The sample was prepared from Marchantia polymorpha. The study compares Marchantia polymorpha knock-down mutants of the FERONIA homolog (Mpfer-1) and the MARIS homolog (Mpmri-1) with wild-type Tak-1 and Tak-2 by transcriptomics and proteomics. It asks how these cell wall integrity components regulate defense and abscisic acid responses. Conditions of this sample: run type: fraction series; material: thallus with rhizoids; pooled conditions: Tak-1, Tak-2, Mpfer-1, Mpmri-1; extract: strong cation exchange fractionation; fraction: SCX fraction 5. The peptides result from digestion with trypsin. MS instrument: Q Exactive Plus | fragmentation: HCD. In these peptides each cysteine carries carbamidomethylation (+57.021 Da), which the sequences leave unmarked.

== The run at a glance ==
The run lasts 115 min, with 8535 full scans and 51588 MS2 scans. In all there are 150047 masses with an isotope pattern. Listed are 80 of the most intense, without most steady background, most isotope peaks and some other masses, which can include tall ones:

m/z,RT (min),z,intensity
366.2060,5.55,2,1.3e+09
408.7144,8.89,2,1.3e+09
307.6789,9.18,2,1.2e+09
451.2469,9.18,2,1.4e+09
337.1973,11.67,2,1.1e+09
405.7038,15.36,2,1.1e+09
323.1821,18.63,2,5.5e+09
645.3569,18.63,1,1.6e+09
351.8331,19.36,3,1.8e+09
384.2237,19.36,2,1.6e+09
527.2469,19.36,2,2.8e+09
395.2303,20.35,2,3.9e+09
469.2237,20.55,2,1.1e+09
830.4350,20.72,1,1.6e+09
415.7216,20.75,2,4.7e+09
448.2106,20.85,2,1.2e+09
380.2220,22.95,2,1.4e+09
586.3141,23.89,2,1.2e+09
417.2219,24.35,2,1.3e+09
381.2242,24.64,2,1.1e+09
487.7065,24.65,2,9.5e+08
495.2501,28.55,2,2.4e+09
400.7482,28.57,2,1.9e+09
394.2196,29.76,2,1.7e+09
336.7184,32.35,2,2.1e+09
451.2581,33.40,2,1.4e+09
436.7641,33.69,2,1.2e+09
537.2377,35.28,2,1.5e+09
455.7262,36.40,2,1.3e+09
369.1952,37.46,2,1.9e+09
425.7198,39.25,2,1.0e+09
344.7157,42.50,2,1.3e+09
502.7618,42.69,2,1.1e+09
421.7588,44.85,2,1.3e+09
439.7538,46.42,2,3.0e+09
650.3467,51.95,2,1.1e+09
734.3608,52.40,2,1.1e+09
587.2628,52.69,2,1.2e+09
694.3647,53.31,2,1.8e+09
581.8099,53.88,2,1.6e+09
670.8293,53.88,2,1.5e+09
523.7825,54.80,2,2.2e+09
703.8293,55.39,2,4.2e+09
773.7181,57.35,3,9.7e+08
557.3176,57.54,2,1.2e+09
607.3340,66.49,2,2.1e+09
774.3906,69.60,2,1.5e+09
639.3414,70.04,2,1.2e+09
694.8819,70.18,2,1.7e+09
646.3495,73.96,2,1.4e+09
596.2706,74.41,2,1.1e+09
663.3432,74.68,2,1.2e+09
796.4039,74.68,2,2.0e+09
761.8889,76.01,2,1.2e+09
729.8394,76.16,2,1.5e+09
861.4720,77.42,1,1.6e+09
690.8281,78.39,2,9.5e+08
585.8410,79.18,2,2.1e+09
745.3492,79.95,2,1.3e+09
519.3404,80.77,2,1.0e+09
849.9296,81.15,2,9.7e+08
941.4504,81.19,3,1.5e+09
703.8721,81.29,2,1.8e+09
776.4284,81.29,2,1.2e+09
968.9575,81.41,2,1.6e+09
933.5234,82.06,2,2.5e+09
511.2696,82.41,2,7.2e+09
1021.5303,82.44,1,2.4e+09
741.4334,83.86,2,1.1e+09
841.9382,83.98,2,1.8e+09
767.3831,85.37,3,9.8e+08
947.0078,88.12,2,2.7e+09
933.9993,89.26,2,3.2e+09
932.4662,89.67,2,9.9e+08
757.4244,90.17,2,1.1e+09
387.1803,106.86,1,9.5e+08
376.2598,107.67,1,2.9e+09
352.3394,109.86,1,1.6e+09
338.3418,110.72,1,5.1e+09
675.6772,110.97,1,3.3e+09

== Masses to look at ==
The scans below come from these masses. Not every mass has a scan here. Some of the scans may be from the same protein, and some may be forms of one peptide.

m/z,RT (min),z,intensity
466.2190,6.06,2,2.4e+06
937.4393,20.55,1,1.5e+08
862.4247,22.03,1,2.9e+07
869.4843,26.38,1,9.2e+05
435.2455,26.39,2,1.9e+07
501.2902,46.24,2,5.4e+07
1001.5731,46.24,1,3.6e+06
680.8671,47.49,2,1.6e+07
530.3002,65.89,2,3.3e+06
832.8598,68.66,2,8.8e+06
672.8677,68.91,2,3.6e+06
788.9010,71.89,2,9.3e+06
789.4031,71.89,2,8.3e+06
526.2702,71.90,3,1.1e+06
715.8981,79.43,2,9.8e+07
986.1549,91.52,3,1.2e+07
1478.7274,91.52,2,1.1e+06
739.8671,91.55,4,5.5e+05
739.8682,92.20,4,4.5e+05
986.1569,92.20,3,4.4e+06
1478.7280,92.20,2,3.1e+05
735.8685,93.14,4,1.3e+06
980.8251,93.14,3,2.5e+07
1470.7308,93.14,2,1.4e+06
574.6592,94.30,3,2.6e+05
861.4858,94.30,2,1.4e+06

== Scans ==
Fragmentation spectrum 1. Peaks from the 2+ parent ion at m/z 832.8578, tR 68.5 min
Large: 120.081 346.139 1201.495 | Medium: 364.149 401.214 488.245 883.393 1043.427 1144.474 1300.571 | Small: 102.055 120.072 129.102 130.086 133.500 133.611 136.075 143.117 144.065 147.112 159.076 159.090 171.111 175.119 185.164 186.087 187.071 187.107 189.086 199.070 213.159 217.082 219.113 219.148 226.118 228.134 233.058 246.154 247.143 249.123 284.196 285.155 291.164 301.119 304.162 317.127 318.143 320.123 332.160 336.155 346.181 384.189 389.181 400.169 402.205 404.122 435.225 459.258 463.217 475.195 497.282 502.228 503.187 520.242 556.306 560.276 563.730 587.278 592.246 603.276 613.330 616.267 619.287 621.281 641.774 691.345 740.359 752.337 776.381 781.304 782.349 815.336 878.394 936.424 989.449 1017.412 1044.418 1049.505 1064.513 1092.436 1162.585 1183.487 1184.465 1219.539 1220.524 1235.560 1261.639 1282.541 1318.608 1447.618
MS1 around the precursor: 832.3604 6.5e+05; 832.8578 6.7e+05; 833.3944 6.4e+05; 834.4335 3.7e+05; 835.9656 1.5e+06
Rank 1: DTFVGTCTYMSPER with an M+1 precursor
Estimated confidence: high, 99%
From: mitogen-activated protein kinase kinase (MARPO_0015s0047, A0A2R6XGK1)
Ions assigned:
- 175.119: y1
- 304.162: y2
- 401.214: y3
- 488.245: y4
- 619.287: y5
- 782.349: y6
- 883.393: y7
- 1043.427: y8
- 1144.474: y9
- 1201.495: y10
- 1300.571: y11
- 217.082: b2
- 364.149: b3
- 463.217: b4
- 520.242: b5
- 621.281: b6
- 384.189: y3-NH3
- 563.730: y9-H2O 2+
- 1183.487: y10-H2O
- 1184.465: y10-NH3
- 592.246: y10-H2O 2+
- 641.774: y11-H2O 2+
- 199.070: b2-H2O
- 346.139: b3-H2O
- 502.228: b5-H2O
- 603.276: b6-H2O
- 189.086: a2
- 336.155: a3
- 435.225: a4
- 159.076: internal-GT
- 219.148: internal-FV-CO
- 247.143: internal-FV
- 249.123: internal-TF
- 102.055: E immonium
- 120.081: F immonium
- 136.075: Y immonium

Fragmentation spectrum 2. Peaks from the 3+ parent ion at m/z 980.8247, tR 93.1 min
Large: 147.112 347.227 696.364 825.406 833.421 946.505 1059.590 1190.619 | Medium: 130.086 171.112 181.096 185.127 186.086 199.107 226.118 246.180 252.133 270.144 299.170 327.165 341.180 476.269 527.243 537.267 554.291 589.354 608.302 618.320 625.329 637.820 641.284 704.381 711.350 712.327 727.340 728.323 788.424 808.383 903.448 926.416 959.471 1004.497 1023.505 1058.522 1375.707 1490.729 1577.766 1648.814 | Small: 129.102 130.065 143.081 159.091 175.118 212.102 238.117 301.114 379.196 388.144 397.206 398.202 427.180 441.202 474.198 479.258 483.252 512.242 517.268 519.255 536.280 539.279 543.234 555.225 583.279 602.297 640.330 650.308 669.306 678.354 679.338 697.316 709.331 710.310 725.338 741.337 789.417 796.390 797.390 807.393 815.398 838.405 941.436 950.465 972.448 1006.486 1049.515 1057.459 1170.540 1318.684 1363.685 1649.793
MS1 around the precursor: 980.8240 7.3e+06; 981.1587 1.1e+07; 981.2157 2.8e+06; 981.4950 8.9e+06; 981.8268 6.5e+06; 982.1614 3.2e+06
Rank 1: LANPSAAAEPTPTAASDGQMLLEDLETVK
Estimated confidence: high, 99%
From: mitogen-activated protein kinase kinase (MARPO_0015s0047, A0A2R6XGK1)
Ions assigned:
- 147.112: y1
- 246.180: y2
- 347.227: y3
- 476.269: y4
- 589.354: y5
- 704.381: y6
- 833.421: y7
- 946.505: y8
- 1059.590: y9
- 1190.619: y10
- 1318.684: y11
- 1375.707: y12
- 1490.729: y13
- 1577.766: y14
- 1648.814: y15
- 959.471: y18 2+
- 1058.522: y20 2+
- 185.127: b2
- 299.170: b3
- 483.252: b5
- 554.291: b6
- 625.329: b7
- 696.364: b8
- 825.406: b9
- 1023.505: b11
- 1363.685: b15
- 129.102: y1-H2O
- 130.086: y1-NH3
- 950.465: y18-H2O 2+
- 1049.515: y20-H2O 2+
- 379.196: b4-NH3
- 536.280: b6-H2O
- 537.267: b6-NH3
- 608.302: b7-NH3
- 678.354: b8-H2O
- 679.338: b8-NH3
- 807.393: b9-H2O
- 808.383: b9-NH3
- 1006.486: b11-NH3
- 143.081: internal-AA
- 171.112: internal-PT-CO
- 181.096: internal-PT-H2O
- 186.086: internal-AN
- 199.107: internal-PT
- 212.102: internal-NP
- 252.133: internal-PTA-H2O
- 270.144: internal-PTA
- 301.114: internal-DGQ
- 327.165: internal-PSAA
- 341.180: internal-PTAA
- 388.144: internal-SDGQ
- 397.206: internal-PTPT
- 398.202: internal-PSAAA
- 527.243: internal-PSAAAE
- 539.279: internal-PTPTAA

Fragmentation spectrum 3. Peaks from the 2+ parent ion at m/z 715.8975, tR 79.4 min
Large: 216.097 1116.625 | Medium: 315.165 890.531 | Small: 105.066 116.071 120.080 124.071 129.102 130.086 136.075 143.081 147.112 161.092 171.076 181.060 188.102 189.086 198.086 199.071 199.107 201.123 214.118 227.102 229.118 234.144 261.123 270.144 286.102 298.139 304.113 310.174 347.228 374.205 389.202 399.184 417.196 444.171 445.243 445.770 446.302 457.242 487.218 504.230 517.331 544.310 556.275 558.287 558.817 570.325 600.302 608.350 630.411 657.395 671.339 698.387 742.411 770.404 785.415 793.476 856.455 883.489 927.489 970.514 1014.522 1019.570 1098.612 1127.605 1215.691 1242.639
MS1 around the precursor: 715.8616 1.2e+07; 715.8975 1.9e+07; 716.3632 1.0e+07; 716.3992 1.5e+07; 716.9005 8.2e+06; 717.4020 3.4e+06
Rank 1: SQVPEPYLAVISK
Estimated confidence: high, 99%
From: mitogen-activated protein kinase kinase (MARPO_0015s0047, A0A2R6XGK1)
Ions assigned:
- 147.112: y1
- 234.144: y2
- 347.228: y3
- 517.331: y5
- 630.411: y6
- 793.476: y7
- 890.531: y8
- 445.770: y8 2+
- 1019.570: y9
- 1116.625: y10
- 558.817: y10 2+
- 1215.691: y11
- 608.350: y11 2+
- 216.097: b2
- 315.165: b3
- 129.102: y1-H2O
- 130.086: y1-NH3
- 1098.612: y10-H2O
- 198.086: b2-H2O
- 199.071: b2-NH3
- 298.139: b3-NH3
- 188.102: a2
- 199.107: internal-PE-CO
- 201.123: internal-IS
- 227.102: internal-PE
- 261.123: internal-PY
- 374.205: internal-PYL
- 445.243: internal-PYLA
- 487.218: internal-PEPY
- 544.310: internal-PYLAV
- 600.302: internal-PEPYL
- 657.395: internal-PYLAVI
- 671.339: internal-PEPYLA
- 136.075: Y immonium
Further peaks fit a co-eluting peptide: STDLSAASQLFYK [z=2] - b2 189.086, b3 304.113, y2 310.174, b4 417.196, y3 457.242, b5 504.230, y4 570.325, y5 698.387, y6 785.415, y7 856.455, y8 927.489, y9 1014.522, y10 1127.605, y11 1242.639

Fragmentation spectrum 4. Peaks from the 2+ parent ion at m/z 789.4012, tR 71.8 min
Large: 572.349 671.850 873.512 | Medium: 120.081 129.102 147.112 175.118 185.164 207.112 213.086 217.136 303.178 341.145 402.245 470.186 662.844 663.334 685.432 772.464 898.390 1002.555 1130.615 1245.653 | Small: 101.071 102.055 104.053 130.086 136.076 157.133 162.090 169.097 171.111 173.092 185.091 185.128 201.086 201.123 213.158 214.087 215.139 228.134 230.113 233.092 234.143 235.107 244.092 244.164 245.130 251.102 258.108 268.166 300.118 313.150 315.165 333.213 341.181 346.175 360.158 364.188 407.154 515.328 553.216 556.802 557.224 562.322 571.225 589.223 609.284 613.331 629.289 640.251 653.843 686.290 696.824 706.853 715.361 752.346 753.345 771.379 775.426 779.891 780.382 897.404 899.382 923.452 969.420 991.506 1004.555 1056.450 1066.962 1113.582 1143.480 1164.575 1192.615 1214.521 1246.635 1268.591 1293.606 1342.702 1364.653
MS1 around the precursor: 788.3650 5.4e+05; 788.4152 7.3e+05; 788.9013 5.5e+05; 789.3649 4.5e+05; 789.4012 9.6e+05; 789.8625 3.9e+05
Rank 1: FSPDQETSLGLVQR with an M+1 precursor
Estimated confidence: high, 99%
From: Deubiquitinating enzyme MINDY-3/4 conserved domain-containing protein (AXG93_1040s1290, A0A176VHR9)
Ions assigned:
- 175.118: y1
- 303.178: y2
- 402.245: y3
- 515.328: y4
- 572.349: y5
- 685.432: y6
- 772.464: y7
- 873.512: y8
- 1002.555: y9
- 1130.615: y10
- 1245.653: y11
- 1342.702: y12
- 671.850: y12 2+
- 715.361: y13 2+
- 235.107: b2
- 1113.582: y10-NH3
- 556.802: y10-H2O 2+
- 662.844: y12-H2O 2+
- 663.334: y12-NH3 2+
- 706.853: y13-NH3 2+
- 207.112: a2
- 779.891: prec-H2O 2+
- 780.382: prec-NH3 2+
- 171.111: internal-LG
- 185.091: internal-SP
- 185.164: internal-LV-CO
- 201.123: internal-SL
- 213.086: internal-PD
- 213.158: internal-LV
- 228.134: internal-VQ
- 230.113: internal-QE-CO
- 244.092: internal-DQ
- 258.108: internal-QE
- 300.118: internal-SPD
- 341.145: internal-PDQ
- 470.186: internal-PDQE
- 101.071: Q immonium
- 102.055: E immonium
- 120.081: F immonium

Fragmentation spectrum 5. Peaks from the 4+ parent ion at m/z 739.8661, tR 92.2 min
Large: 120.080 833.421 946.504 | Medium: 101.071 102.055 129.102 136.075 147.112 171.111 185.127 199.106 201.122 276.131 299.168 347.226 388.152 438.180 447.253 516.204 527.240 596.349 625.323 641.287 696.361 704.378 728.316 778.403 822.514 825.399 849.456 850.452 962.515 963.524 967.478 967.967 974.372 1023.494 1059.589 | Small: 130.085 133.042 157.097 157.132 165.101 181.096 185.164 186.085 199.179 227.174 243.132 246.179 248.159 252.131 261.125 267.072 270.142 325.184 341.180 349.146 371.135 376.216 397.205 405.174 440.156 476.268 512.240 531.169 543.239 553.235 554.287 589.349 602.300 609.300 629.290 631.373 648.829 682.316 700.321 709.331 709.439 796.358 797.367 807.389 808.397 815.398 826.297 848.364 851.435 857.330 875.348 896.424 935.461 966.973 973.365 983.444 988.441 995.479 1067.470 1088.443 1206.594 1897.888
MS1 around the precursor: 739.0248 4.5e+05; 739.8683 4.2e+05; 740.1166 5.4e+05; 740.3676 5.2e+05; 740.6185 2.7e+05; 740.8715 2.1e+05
Compared with scan 2, the neutral mass is about 15.98 Da heavier. Recurring here: that scan's y2, y3, y4, y5, y6, y7, y8 and y9. Shifted by that mass, divided by the ion's charge: that scan's y18 2+ to 967.478.
Rank 1: LANPSAAAEPTPTAASDGQM(ox)LLEDLETVK
Estimated confidence: high, 99%
From: mitogen-activated protein kinase kinase (MARPO_0015s0047, A0A2R6XGK1)
Ions assigned:
- 147.112: y1
- 246.179: y2
- 347.226: y3
- 476.268: y4
- 589.349: y5
- 704.378: y6
- 833.421: y7
- 946.504: y8
- 1059.589: y9
- 797.367: y14 2+
- 967.478: y18 2+
- 185.127: b2
- 299.168: b3
- 554.287: b6
- 625.323: b7
- 696.361: b8
- 825.399: b9
- 1023.494: b11
- 129.102: y1-H2O
- 130.085: y1-NH3
- 815.398: y7-H2O
- 807.389: b9-H2O
- 157.132: a2
- 252.131: internal-PTA-H2O
- 270.142: internal-PTA
- 341.180: internal-PTAA
- 397.205: internal-PTPT
- 527.240: internal-PSAAAE
- 543.239: internal-PTAASD
- 101.071: Q immonium
- 102.055: E immonium

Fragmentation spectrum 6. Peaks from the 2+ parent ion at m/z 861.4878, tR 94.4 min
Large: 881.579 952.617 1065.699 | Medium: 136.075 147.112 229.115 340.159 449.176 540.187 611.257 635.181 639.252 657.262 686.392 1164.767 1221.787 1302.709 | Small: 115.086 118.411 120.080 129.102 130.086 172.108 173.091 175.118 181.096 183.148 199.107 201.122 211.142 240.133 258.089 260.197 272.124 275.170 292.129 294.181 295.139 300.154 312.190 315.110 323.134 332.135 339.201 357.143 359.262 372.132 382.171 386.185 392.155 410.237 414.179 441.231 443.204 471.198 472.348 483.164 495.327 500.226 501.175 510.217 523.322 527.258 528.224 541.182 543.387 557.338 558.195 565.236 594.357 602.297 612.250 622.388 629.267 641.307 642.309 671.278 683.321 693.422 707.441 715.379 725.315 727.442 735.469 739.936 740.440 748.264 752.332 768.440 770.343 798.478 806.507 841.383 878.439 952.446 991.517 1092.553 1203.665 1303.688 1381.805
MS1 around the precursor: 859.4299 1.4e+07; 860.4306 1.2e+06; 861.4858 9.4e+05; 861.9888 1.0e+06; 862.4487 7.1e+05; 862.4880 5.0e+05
Rank 1: EGGPCGVLAPIQALVLK
Estimated confidence: high, 99%
From: Deubiquitinating enzyme MINDY-3/4 conserved domain-containing protein (AXG93_1040s1290, A0A176VHR9)
Ions assigned:
- 147.112: y1
- 260.197: y2
- 359.262: y3
- 472.348: y4
- 543.387: y5
- 881.579: y8
- 952.617: y9
- 1065.699: y10
- 1164.767: y11
- 1221.787: y12
- 1381.805: y13
- 739.936: y14 2+
- 768.440: y15 2+
- 501.175: b5
- 558.195: b6
- 657.262: b7
- 770.343: b8
- 841.383: b9
- 129.102: y1-H2O
- 130.086: y1-NH3
- 323.134: b4-H2O
- 483.164: b5-H2O
- 540.187: b6-H2O
- 639.252: b7-H2O
- 752.332: b8-H2O
- 629.267: a7
- 183.148: internal-PI-CO
- 211.142: internal-PI
- 258.089: internal-PC
- 315.110: internal-GPC
- 339.201: internal-PIQ
- 372.132: internal-GGPC
- 410.237: internal-APIQ
- 414.179: internal-PCGV
- 523.322: internal-PIQAL
- 527.258: internal-PCGVL
- 622.388: internal-PIQALV
- 740.440: y14 2+ isotope

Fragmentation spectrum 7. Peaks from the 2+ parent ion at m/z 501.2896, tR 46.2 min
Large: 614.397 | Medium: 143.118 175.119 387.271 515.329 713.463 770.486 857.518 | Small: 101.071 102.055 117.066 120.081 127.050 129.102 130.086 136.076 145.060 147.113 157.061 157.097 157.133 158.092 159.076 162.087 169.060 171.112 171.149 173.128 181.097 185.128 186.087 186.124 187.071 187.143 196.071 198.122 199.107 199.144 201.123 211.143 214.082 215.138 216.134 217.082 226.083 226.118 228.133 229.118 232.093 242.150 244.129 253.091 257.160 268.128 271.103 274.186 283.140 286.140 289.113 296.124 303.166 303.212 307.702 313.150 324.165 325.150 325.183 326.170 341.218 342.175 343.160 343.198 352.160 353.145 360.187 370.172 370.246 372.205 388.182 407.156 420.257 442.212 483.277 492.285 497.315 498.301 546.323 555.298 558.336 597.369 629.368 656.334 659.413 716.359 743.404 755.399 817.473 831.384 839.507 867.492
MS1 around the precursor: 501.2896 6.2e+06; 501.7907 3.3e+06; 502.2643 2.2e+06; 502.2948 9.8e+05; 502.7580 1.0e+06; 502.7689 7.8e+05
Rank 1: GSSGVVQLVR
Estimated confidence: high, 99%
From: mitogen-activated protein kinase kinase (MARPO_0015s0047, A0A2R6XGK1)
Ions assigned:
- 175.119: y1
- 274.186: y2
- 387.271: y3
- 515.329: y4
- 614.397: y5
- 307.702: y5 2+
- 713.463: y6
- 770.486: y7
- 857.518: y8
- 145.060: b2
- 232.093: b3
- 289.113: b4
- 388.182: b5
- 158.092: y1-NH3
- 257.160: y2-NH3
- 370.246: y3-NH3
- 497.315: y4-H2O
- 498.301: y4-NH3
- 597.369: y5-NH3
- 839.507: y8-H2O
- 420.257: y8-H2O 2+
- 127.050: b2-H2O
- 214.082: b3-H2O
- 271.103: b4-H2O
- 370.172: b5-H2O
- 117.066: a2
- 360.187: a5
- 492.285: prec-H2O 2+
- 129.102: internal-GV-CO
- 157.097: internal-GV
- 171.149: internal-VV-CO
- 199.144: internal-VV
- 226.118: internal-SGV-H2O
- 228.133: internal-VQ
- 242.150: internal-QL
- 244.129: internal-SGV
- 341.218: internal-VQL
- 343.198: internal-SGVV
- 101.071: Q immonium

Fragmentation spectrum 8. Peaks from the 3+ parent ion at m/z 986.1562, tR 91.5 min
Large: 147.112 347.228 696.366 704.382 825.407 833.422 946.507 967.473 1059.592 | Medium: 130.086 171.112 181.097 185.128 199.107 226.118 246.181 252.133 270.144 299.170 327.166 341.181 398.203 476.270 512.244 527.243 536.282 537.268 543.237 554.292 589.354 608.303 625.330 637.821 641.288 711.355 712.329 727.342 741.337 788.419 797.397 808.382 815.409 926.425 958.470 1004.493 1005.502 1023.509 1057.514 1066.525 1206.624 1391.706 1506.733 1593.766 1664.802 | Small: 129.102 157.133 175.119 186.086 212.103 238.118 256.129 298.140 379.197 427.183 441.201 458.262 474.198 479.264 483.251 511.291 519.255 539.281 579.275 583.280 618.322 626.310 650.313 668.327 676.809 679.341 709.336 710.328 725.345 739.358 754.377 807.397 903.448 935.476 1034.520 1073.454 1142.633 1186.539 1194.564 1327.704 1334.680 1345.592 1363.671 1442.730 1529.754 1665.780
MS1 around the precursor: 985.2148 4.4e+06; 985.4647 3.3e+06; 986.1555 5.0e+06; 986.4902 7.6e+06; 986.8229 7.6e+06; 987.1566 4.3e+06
The same neutral mass as scan 5, in a different charge state. Recurring here: that scan's y3, y4, y5, y6, y7, y8, y9 and y18 2+.
Rank 1: LANPSAAAEPTPTAASDGQM(ox)LLEDLETVK
Estimated confidence: high, 99%
From: mitogen-activated protein kinase kinase (MARPO_0015s0047, A0A2R6XGK1)
Ions assigned:
- 147.112: y1
- 246.181: y2
- 347.228: y3
- 476.270: y4
- 589.354: y5
- 704.382: y6
- 833.422: y7
- 946.507: y8
- 1059.592: y9
- 1206.624: y10
- 1334.680: y11
- 1391.706: y12
- 1506.733: y13
- 1593.766: y14
- 1664.802: y15
- 967.473: y18 2+
- 1066.525: y20 2+
- 185.128: b2
- 299.170: b3
- 483.251: b5
- 554.292: b6
- 625.330: b7
- 696.366: b8
- 825.407: b9
- 1023.509: b11
- 1363.671: b15
- 129.102: y1-H2O
- 130.086: y1-NH3
- 458.262: y4-H2O
- 815.409: y7-H2O
- 1142.633: y10-CH4SO
- 1327.704: y12-CH4SO
- 1442.730: y13-CH4SO
- 935.476: y18-CH4SO 2+
- 958.470: y18-H2O 2+
- 1034.520: y20-CH4SO 2+
- 1057.514: y20-H2O 2+
- 379.197: b4-NH3
- 536.282: b6-H2O
- 537.268: b6-NH3
- 608.303: b7-NH3
- 679.341: b8-NH3
- 807.397: b9-H2O
- 808.382: b9-NH3
- 1005.502: b11-H2O
- 157.133: a2
- 171.112: internal-PT-CO
- 181.097: internal-PT-H2O
- 186.086: internal-AN
- 199.107: internal-PT
- 212.103: internal-NP
- 238.118: internal-PSA-H2O
- 252.133: internal-PTA-H2O
- 256.129: internal-PSA
- 270.144: internal-PTA
- 298.140: internal-AEP
- 327.166: internal-PSAA
- 341.181: internal-PTAA
- 398.203: internal-PSAAA
- 527.243: internal-PSAAAE
- 539.281: internal-PTPTAA
- 543.237: internal-PTAASD

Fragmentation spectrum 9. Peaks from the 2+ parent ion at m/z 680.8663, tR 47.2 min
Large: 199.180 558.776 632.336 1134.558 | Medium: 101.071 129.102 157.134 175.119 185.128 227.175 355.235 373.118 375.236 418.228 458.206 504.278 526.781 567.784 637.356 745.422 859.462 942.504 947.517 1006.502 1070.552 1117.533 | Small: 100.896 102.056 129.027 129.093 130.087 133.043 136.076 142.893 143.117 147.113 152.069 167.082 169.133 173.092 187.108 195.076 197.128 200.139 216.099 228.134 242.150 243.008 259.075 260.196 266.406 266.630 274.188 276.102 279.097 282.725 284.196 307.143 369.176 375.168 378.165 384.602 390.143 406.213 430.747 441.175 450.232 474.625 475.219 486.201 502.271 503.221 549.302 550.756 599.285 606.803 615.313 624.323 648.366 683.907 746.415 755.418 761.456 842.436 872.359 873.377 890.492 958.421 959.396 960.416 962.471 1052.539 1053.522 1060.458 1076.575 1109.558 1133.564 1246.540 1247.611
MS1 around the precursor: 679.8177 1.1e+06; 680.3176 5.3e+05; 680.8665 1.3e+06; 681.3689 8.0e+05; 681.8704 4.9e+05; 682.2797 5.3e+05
Rank 1: IIQM(ox)NIQETVR
Estimated confidence: high, 99%
From: mitogen-activated protein kinase kinase (MARPO_0015s0047, A0A2R6XGK1)
Ions assigned:
- 175.119: y1
- 274.188: y2
- 375.236: y3
- 504.278: y4
- 632.336: y5
- 745.422: y6
- 859.462: y7
- 1006.502: y8
- 1134.558: y9
- 567.784: y9 2+
- 624.323: y10 2+
- 227.175: b2
- 355.235: b3
- 502.271: b4
- 615.313: y5-NH3
- 842.436: y7-NH3
- 942.504: y8-CH4SO
- 1117.533: y9-NH3
- 558.776: y9-H2O 2+
- 599.285: b5-NH3
- 199.180: a2
- 200.139: internal-NI-CO
- 228.134: internal-NI
- 242.150: internal-IQ
- 276.102: internal-QM(ox)
- 375.168: internal-M(ox)NI
- 390.143: internal-QM(ox)N
- 101.071: Q immonium
- 102.056: E immonium

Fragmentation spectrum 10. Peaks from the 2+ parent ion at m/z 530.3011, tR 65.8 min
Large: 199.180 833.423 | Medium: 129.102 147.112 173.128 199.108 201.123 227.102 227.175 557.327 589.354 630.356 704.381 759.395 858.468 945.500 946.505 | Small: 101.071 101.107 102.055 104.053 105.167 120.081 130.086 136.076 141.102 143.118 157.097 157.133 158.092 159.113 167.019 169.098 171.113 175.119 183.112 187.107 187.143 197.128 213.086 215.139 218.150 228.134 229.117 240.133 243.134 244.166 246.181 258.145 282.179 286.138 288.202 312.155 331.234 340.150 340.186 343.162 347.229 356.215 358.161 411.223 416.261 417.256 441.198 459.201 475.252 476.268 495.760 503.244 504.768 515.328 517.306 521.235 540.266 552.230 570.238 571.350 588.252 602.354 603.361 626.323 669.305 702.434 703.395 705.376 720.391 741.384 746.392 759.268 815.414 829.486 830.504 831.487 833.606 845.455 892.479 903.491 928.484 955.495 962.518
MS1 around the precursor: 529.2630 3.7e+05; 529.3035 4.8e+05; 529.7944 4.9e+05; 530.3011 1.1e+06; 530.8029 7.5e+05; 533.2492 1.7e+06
Compared with scan 2, the neutral mass is about 1880.86 Da lighter. Recurring here: that scan's y1, y2, y3, y4, y5, y6, y7 and y8.
Rank 1: LLEDLETVK
Estimated confidence: high, 99%
From: mitogen-activated protein kinase kinase (MARPO_0015s0047, A0A2R6XGK1)
Ions assigned:
- 147.112: y1
- 246.181: y2
- 347.229: y3
- 476.268: y4
- 589.354: y5
- 704.381: y6
- 833.423: y7
- 946.505: y8
- 227.175: b2
- 356.215: b3
- 129.102: y1-H2O
- 130.086: y1-NH3
- 815.414: y7-H2O
- 199.180: a2
- 340.150: internal-LED-H2O
- 358.161: internal-LED
- 101.107: K immonium
- 102.055: E immonium

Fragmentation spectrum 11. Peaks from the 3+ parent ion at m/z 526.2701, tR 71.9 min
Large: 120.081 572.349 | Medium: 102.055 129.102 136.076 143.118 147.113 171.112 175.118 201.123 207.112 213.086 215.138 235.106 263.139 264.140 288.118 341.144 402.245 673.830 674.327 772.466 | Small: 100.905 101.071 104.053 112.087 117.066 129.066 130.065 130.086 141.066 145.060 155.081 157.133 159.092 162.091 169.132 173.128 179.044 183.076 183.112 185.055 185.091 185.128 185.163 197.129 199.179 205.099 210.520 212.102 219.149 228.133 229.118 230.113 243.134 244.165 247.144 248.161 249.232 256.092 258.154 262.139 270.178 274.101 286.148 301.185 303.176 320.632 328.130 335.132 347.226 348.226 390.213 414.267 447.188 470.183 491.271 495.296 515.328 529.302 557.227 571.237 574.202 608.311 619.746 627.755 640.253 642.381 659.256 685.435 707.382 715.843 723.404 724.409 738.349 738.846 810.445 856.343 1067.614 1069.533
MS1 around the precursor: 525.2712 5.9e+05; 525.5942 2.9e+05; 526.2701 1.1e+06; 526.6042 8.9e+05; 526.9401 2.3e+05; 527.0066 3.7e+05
Rank 1: FSPDQETSLGLVQR
Estimated confidence: high, 99%
From: Deubiquitinating enzyme MINDY-3/4 conserved domain-containing protein (AXG93_1040s1290, A0A176VHR9)
Ions assigned:
- 175.118: y1
- 303.176: y2
- 402.245: y3
- 515.328: y4
- 572.349: y5
- 685.435: y6
- 772.466: y7
- 235.106: b2
- 447.188: b4
- 286.148: y2-NH3
- 207.112: a2
- 270.178: internal-GLV
- 341.144: internal-PDQ
- 470.183: internal-PDQE
- 571.237: internal-PDQET
- 101.071: Q immonium
- 102.055: E immonium
- 112.087: R-NH3 immonium
- 120.081: F immonium

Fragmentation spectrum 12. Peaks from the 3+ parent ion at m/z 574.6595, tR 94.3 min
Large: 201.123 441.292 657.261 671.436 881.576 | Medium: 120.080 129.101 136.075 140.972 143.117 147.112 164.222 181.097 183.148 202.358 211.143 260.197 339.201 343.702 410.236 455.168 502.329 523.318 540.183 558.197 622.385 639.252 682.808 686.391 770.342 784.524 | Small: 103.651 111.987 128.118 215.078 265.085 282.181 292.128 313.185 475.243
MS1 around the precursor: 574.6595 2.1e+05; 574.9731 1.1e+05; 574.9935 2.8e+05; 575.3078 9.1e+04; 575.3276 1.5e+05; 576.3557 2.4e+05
The same neutral mass as scan 6, at another charge and at about the same time. Recurring here: scan 6's b6, b7, b8, y1, y2 and y8.
Rank 1: EGGPCGVLAPIQALVLK
Estimated confidence: high, 99%
From: Deubiquitinating enzyme MINDY-3/4 conserved domain-containing protein (AXG93_1040s1290, A0A176VHR9)
Ions assigned:
- 147.112: y1
- 260.197: y2
- 671.436: y6
- 784.524: y7
- 881.576: y8
- 441.292: y8 2+
- 558.197: b6
- 657.261: b7
- 770.342: b8
- 129.101: y1-H2O
- 540.183: b6-H2O
- 639.252: b7-H2O
- 183.148: internal-PI-CO
- 211.143: internal-PI
- 282.181: internal-LAP
- 313.185: internal-IQA
- 339.201: internal-PIQ
- 410.236: internal-APIQ
- 523.318: internal-PIQAL
- 622.385: internal-PIQALV

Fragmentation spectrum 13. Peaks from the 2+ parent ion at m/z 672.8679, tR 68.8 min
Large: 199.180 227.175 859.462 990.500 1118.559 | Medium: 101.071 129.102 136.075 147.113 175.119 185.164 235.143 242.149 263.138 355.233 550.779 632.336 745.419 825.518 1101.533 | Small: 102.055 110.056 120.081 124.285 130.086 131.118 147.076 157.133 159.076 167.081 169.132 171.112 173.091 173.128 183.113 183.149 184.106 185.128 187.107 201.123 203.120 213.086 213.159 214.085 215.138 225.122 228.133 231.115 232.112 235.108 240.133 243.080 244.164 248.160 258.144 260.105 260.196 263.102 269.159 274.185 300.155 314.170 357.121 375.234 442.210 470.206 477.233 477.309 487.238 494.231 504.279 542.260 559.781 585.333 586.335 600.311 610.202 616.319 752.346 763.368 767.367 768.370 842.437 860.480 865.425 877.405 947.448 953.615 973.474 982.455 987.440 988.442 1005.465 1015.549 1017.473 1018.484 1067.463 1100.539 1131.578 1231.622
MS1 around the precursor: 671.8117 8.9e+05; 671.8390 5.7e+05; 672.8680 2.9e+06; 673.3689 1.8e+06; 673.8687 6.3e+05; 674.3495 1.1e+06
Compared with scan 9, the neutral mass is about 16.00 Da lighter. The peaks in common include scan 9's b3, y1, y2, y3, y4, y5, y6 and y7. Moved by the same mass, divided by the ion's charge: that scan's y8 to 990.500, y9 to 1118.559, y9 2+ to 559.781, y10 2+ to 616.319.
Rank 1: IIQMNIQETVR
Estimated confidence: high, 99%
From: mitogen-activated protein kinase kinase (MARPO_0015s0047, A0A2R6XGK1)
Ions assigned:
- 175.119: y1
- 274.185: y2
- 375.234: y3
- 504.279: y4
- 632.336: y5
- 745.419: y6
- 859.462: y7
- 990.500: y8
- 1118.559: y9
- 559.781: y9 2+
- 616.319: y10 2+
- 227.175: b2
- 355.233: b3
- 600.311: b5
- 842.437: y7-NH3
- 973.474: y8-NH3
- 487.238: y8-NH3 2+
- 1100.539: y9-H2O
- 1101.533: y9-NH3
- 550.779: y9-H2O 2+
- 199.180: a2
- 173.128: internal-TV-CO
- 183.113: internal-TV-H2O
- 201.123: internal-TV
- 228.133: internal-NI
- 232.112: internal-QM-CO
- 242.149: internal-IQ
- 260.105: internal-QM
- 101.071: Q immonium
- 102.055: E immonium

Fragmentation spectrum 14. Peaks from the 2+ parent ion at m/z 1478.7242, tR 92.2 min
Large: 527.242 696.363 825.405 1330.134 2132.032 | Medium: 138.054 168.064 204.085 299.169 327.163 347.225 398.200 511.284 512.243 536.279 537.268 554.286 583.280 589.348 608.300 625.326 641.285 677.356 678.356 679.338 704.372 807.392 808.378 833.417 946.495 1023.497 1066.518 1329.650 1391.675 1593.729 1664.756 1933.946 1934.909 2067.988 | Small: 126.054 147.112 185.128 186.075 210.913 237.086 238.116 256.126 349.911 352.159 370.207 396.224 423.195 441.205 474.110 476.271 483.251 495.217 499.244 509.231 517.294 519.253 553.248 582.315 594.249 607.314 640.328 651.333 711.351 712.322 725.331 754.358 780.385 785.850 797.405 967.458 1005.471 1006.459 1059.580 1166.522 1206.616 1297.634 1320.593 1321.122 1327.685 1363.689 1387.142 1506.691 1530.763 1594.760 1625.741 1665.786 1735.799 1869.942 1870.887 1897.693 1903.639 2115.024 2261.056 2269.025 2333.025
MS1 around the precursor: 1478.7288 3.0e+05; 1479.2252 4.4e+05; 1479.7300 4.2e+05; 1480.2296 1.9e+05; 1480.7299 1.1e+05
Same neutral mass as scan 5, in a different charge state and at about the same time. The peaks in common include that scan's y3, y4, y5, y6, y7, y8, y9 and y18 2+.
Rank 1: LANPSAAAEPTPTAASDGQM(ox)LLEDLETVK
Estimated confidence: high, 99%
From: mitogen-activated protein kinase kinase (MARPO_0015s0047, A0A2R6XGK1)
Ions assigned:
- 147.112: y1
- 347.225: y3
- 476.271: y4
- 589.348: y5
- 704.372: y6
- 833.417: y7
- 946.495: y8
- 1059.580: y9
- 1206.616: y10
- 1391.675: y12
- 1593.729: y14
- 1735.799: y16
- 1933.946: y18
- 967.458: y18 2+
- 2132.032: y20
- 1066.518: y20 2+
- 2261.056: y21
- 1329.650: y26 2+
- 185.128: b2
- 299.169: b3
- 396.224: b4
- 483.251: b5
- 554.286: b6
- 625.326: b7
- 696.363: b8
- 825.405: b9
- 1023.497: b11
- 1363.689: b15
- 2115.024: y20-NH3
- 1297.634: y26-CH4SO 2+
- 1321.122: y26-NH3 2+
- 536.279: b6-H2O
- 537.268: b6-NH3
- 607.314: b7-H2O
- 608.300: b7-NH3
- 678.356: b8-H2O
- 679.338: b8-NH3
- 807.392: b9-H2O
- 808.378: b9-NH3
- 1006.459: b11-NH3
- 797.405: a9
- 238.116: internal-PSA-H2O
- 256.126: internal-PSA
- 327.163: internal-PSAA
- 398.200: internal-PSAAA
- 527.242: internal-PSAAAE

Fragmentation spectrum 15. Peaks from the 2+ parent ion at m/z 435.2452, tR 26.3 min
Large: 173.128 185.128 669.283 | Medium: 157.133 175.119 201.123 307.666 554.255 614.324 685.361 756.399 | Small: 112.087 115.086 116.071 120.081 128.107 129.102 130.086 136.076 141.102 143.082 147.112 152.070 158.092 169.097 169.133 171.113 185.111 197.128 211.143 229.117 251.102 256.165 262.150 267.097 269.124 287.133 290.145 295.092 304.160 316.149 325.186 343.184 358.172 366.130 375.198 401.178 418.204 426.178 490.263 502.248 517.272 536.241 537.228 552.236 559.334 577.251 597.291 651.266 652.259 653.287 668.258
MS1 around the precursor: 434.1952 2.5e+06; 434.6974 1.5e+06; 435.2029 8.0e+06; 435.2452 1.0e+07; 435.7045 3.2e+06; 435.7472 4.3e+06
Rank 1: IAAPVQDR
Estimated confidence: high, 99%
From: Deubiquitinating enzyme MINDY-3/4 conserved domain-containing protein (AXG93_1040s1290, A0A176VHR9)
Ions assigned:
- 175.119: y1
- 290.145: y2
- 418.204: y3
- 517.272: y4
- 614.324: y5
- 307.666: y5 2+
- 685.361: y6
- 343.184: y6 2+
- 756.399: y7
- 185.128: b2
- 256.165: b3
- 158.092: y1-NH3
- 401.178: y3-NH3
- 157.133: a2
- 115.086: internal-AA-CO
- 141.102: internal-AP-CO
- 143.082: internal-AA
- 169.097: internal-AP
- 169.133: internal-PV-CO
- 197.128: internal-PV
- 325.186: internal-PVQ
- 112.087: R-NH3 immonium

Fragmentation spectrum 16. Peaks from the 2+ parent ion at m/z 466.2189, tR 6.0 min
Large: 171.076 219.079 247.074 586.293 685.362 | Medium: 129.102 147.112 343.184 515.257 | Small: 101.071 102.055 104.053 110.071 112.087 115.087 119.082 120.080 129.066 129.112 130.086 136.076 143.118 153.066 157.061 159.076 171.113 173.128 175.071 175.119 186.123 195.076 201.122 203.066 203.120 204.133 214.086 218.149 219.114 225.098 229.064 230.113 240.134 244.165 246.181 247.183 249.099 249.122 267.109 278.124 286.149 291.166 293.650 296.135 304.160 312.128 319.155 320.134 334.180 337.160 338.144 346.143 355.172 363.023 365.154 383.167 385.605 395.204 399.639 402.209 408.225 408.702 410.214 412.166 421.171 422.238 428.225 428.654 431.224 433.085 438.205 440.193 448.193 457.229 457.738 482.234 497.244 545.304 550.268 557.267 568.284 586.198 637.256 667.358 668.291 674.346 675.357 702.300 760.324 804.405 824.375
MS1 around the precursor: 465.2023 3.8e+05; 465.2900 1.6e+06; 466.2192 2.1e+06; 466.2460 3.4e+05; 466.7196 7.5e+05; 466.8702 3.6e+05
Rank 1: DMVASHSGK
Estimated confidence: high, 99%
From: Deubiquitinating enzyme MINDY-3/4 conserved domain-containing protein (AXG93_1040s1290, A0A176VHR9)
Ions assigned:
- 147.112: y1
- 204.133: y2
- 291.166: y3
- 428.225: y4
- 515.257: y5
- 586.293: y6
- 293.650: y6 2+
- 685.362: y7
- 343.184: y7 2+
- 408.702: y8 2+
- 247.074: b2
- 346.143: b3
- 129.102: y1-H2O
- 130.086: y1-NH3
- 186.123: y2-H2O
- 410.214: y4-H2O
- 497.244: y5-H2O
- 568.284: y6-H2O
- 334.180: y7-H2O 2+
- 229.064: b2-H2O
- 219.079: a2
- 143.118: internal-VA-CO
- 159.076: internal-AS
- 171.113: internal-VA
- 225.098: internal-SH
- 278.124: internal-ASH-H2O
- 296.135: internal-ASH
- 312.128: internal-SHS
- 383.167: internal-ASHS
- 395.204: internal-VASH
- 104.053: M immonium
- 110.071: H immonium

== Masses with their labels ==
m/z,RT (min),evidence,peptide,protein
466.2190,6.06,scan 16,DMVASHSGK,Deubiquitinating enzyme MINDY-3/4 conserved domain-containing protein (A0A176VHR9)
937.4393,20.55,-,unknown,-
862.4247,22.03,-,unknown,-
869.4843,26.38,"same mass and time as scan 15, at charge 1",IAAPVQDR,Deubiquitinating enzyme MINDY-3/4 conserved domain-containing protein (A0A176VHR9)
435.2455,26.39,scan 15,IAAPVQDR,Deubiquitinating enzyme MINDY-3/4 conserved domain-containing protein (A0A176VHR9)
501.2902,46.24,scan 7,GSSGVVQLVR,mitogen-activated protein kinase kinase (A0A2R6XGK1)
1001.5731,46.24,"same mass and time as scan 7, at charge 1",GSSGVVQLVR,mitogen-activated protein kinase kinase (A0A2R6XGK1)
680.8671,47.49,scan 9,IIQM(ox)NIQETVR,mitogen-activated protein kinase kinase (A0A2R6XGK1)
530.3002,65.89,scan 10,LLEDLETVK,mitogen-activated protein kinase kinase (A0A2R6XGK1)
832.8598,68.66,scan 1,DTFVGTCTYMSPER with an M+1 precursor,mitogen-activated protein kinase kinase (A0A2R6XGK1)
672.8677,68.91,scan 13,IIQMNIQETVR,mitogen-activated protein kinase kinase (A0A2R6XGK1)
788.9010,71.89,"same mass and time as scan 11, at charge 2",FSPDQETSLGLVQR,Deubiquitinating enzyme MINDY-3/4 conserved domain-containing protein (A0A176VHR9)
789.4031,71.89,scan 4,FSPDQETSLGLVQR with an M+1 precursor,Deubiquitinating enzyme MINDY-3/4 conserved domain-containing protein (A0A176VHR9)
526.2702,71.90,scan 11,FSPDQETSLGLVQR,Deubiquitinating enzyme MINDY-3/4 conserved domain-containing protein (A0A176VHR9)
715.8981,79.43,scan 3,SQVPEPYLAVISK,mitogen-activated protein kinase kinase (A0A2R6XGK1)
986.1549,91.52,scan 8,LANPSAAAEPTPTAASDGQM(ox)LLEDLETVK,mitogen-activated protein kinase kinase (A0A2R6XGK1)
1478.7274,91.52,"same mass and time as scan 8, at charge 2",LANPSAAAEPTPTAASDGQM(ox)LLEDLETVK,mitogen-activated protein kinase kinase (A0A2R6XGK1)
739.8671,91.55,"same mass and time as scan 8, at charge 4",LANPSAAAEPTPTAASDGQM(ox)LLEDLETVK,mitogen-activated protein kinase kinase (A0A2R6XGK1)
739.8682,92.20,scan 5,LANPSAAAEPTPTAASDGQM(ox)LLEDLETVK,mitogen-activated protein kinase kinase (A0A2R6XGK1)
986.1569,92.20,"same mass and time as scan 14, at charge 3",LANPSAAAEPTPTAASDGQM(ox)LLEDLETVK,mitogen-activated protein kinase kinase (A0A2R6XGK1)
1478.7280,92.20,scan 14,LANPSAAAEPTPTAASDGQM(ox)LLEDLETVK,mitogen-activated protein kinase kinase (A0A2R6XGK1)
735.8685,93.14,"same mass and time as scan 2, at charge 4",LANPSAAAEPTPTAASDGQMLLEDLETVK,mitogen-activated protein kinase kinase (A0A2R6XGK1)
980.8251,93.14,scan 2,LANPSAAAEPTPTAASDGQMLLEDLETVK,mitogen-activated protein kinase kinase (A0A2R6XGK1)
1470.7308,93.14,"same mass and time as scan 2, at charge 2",LANPSAAAEPTPTAASDGQMLLEDLETVK,mitogen-activated protein kinase kinase (A0A2R6XGK1)
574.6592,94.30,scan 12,EGGPCGVLAPIQALVLK,Deubiquitinating enzyme MINDY-3/4 conserved domain-containing protein (A0A176VHR9)
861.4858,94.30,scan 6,EGGPCGVLAPIQALVLK,Deubiquitinating enzyme MINDY-3/4 conserved domain-containing protein (A0A176VHR9)

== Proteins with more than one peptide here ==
- Scans 1, 2, 3, 5, 7, 8, 9, 10, 13 and 14: 6 peptides of mitogen-activated protein kinase kinase (MARPO_0015s0047, A0A2R6XGK1). These scans cover residues 42-70, 75-84, 96-106, 156-168 and 220-233 of its 346 residues.
- Scans 4, 6, 11, 12, 15 and 16: 4 peptides of Deubiquitinating enzyme MINDY-3/4 conserved domain-containing protein (AXG93_1040s1290, A0A176VHR9). These scans cover residues 339-346, 406-436 and 455-463 of its 879 residues.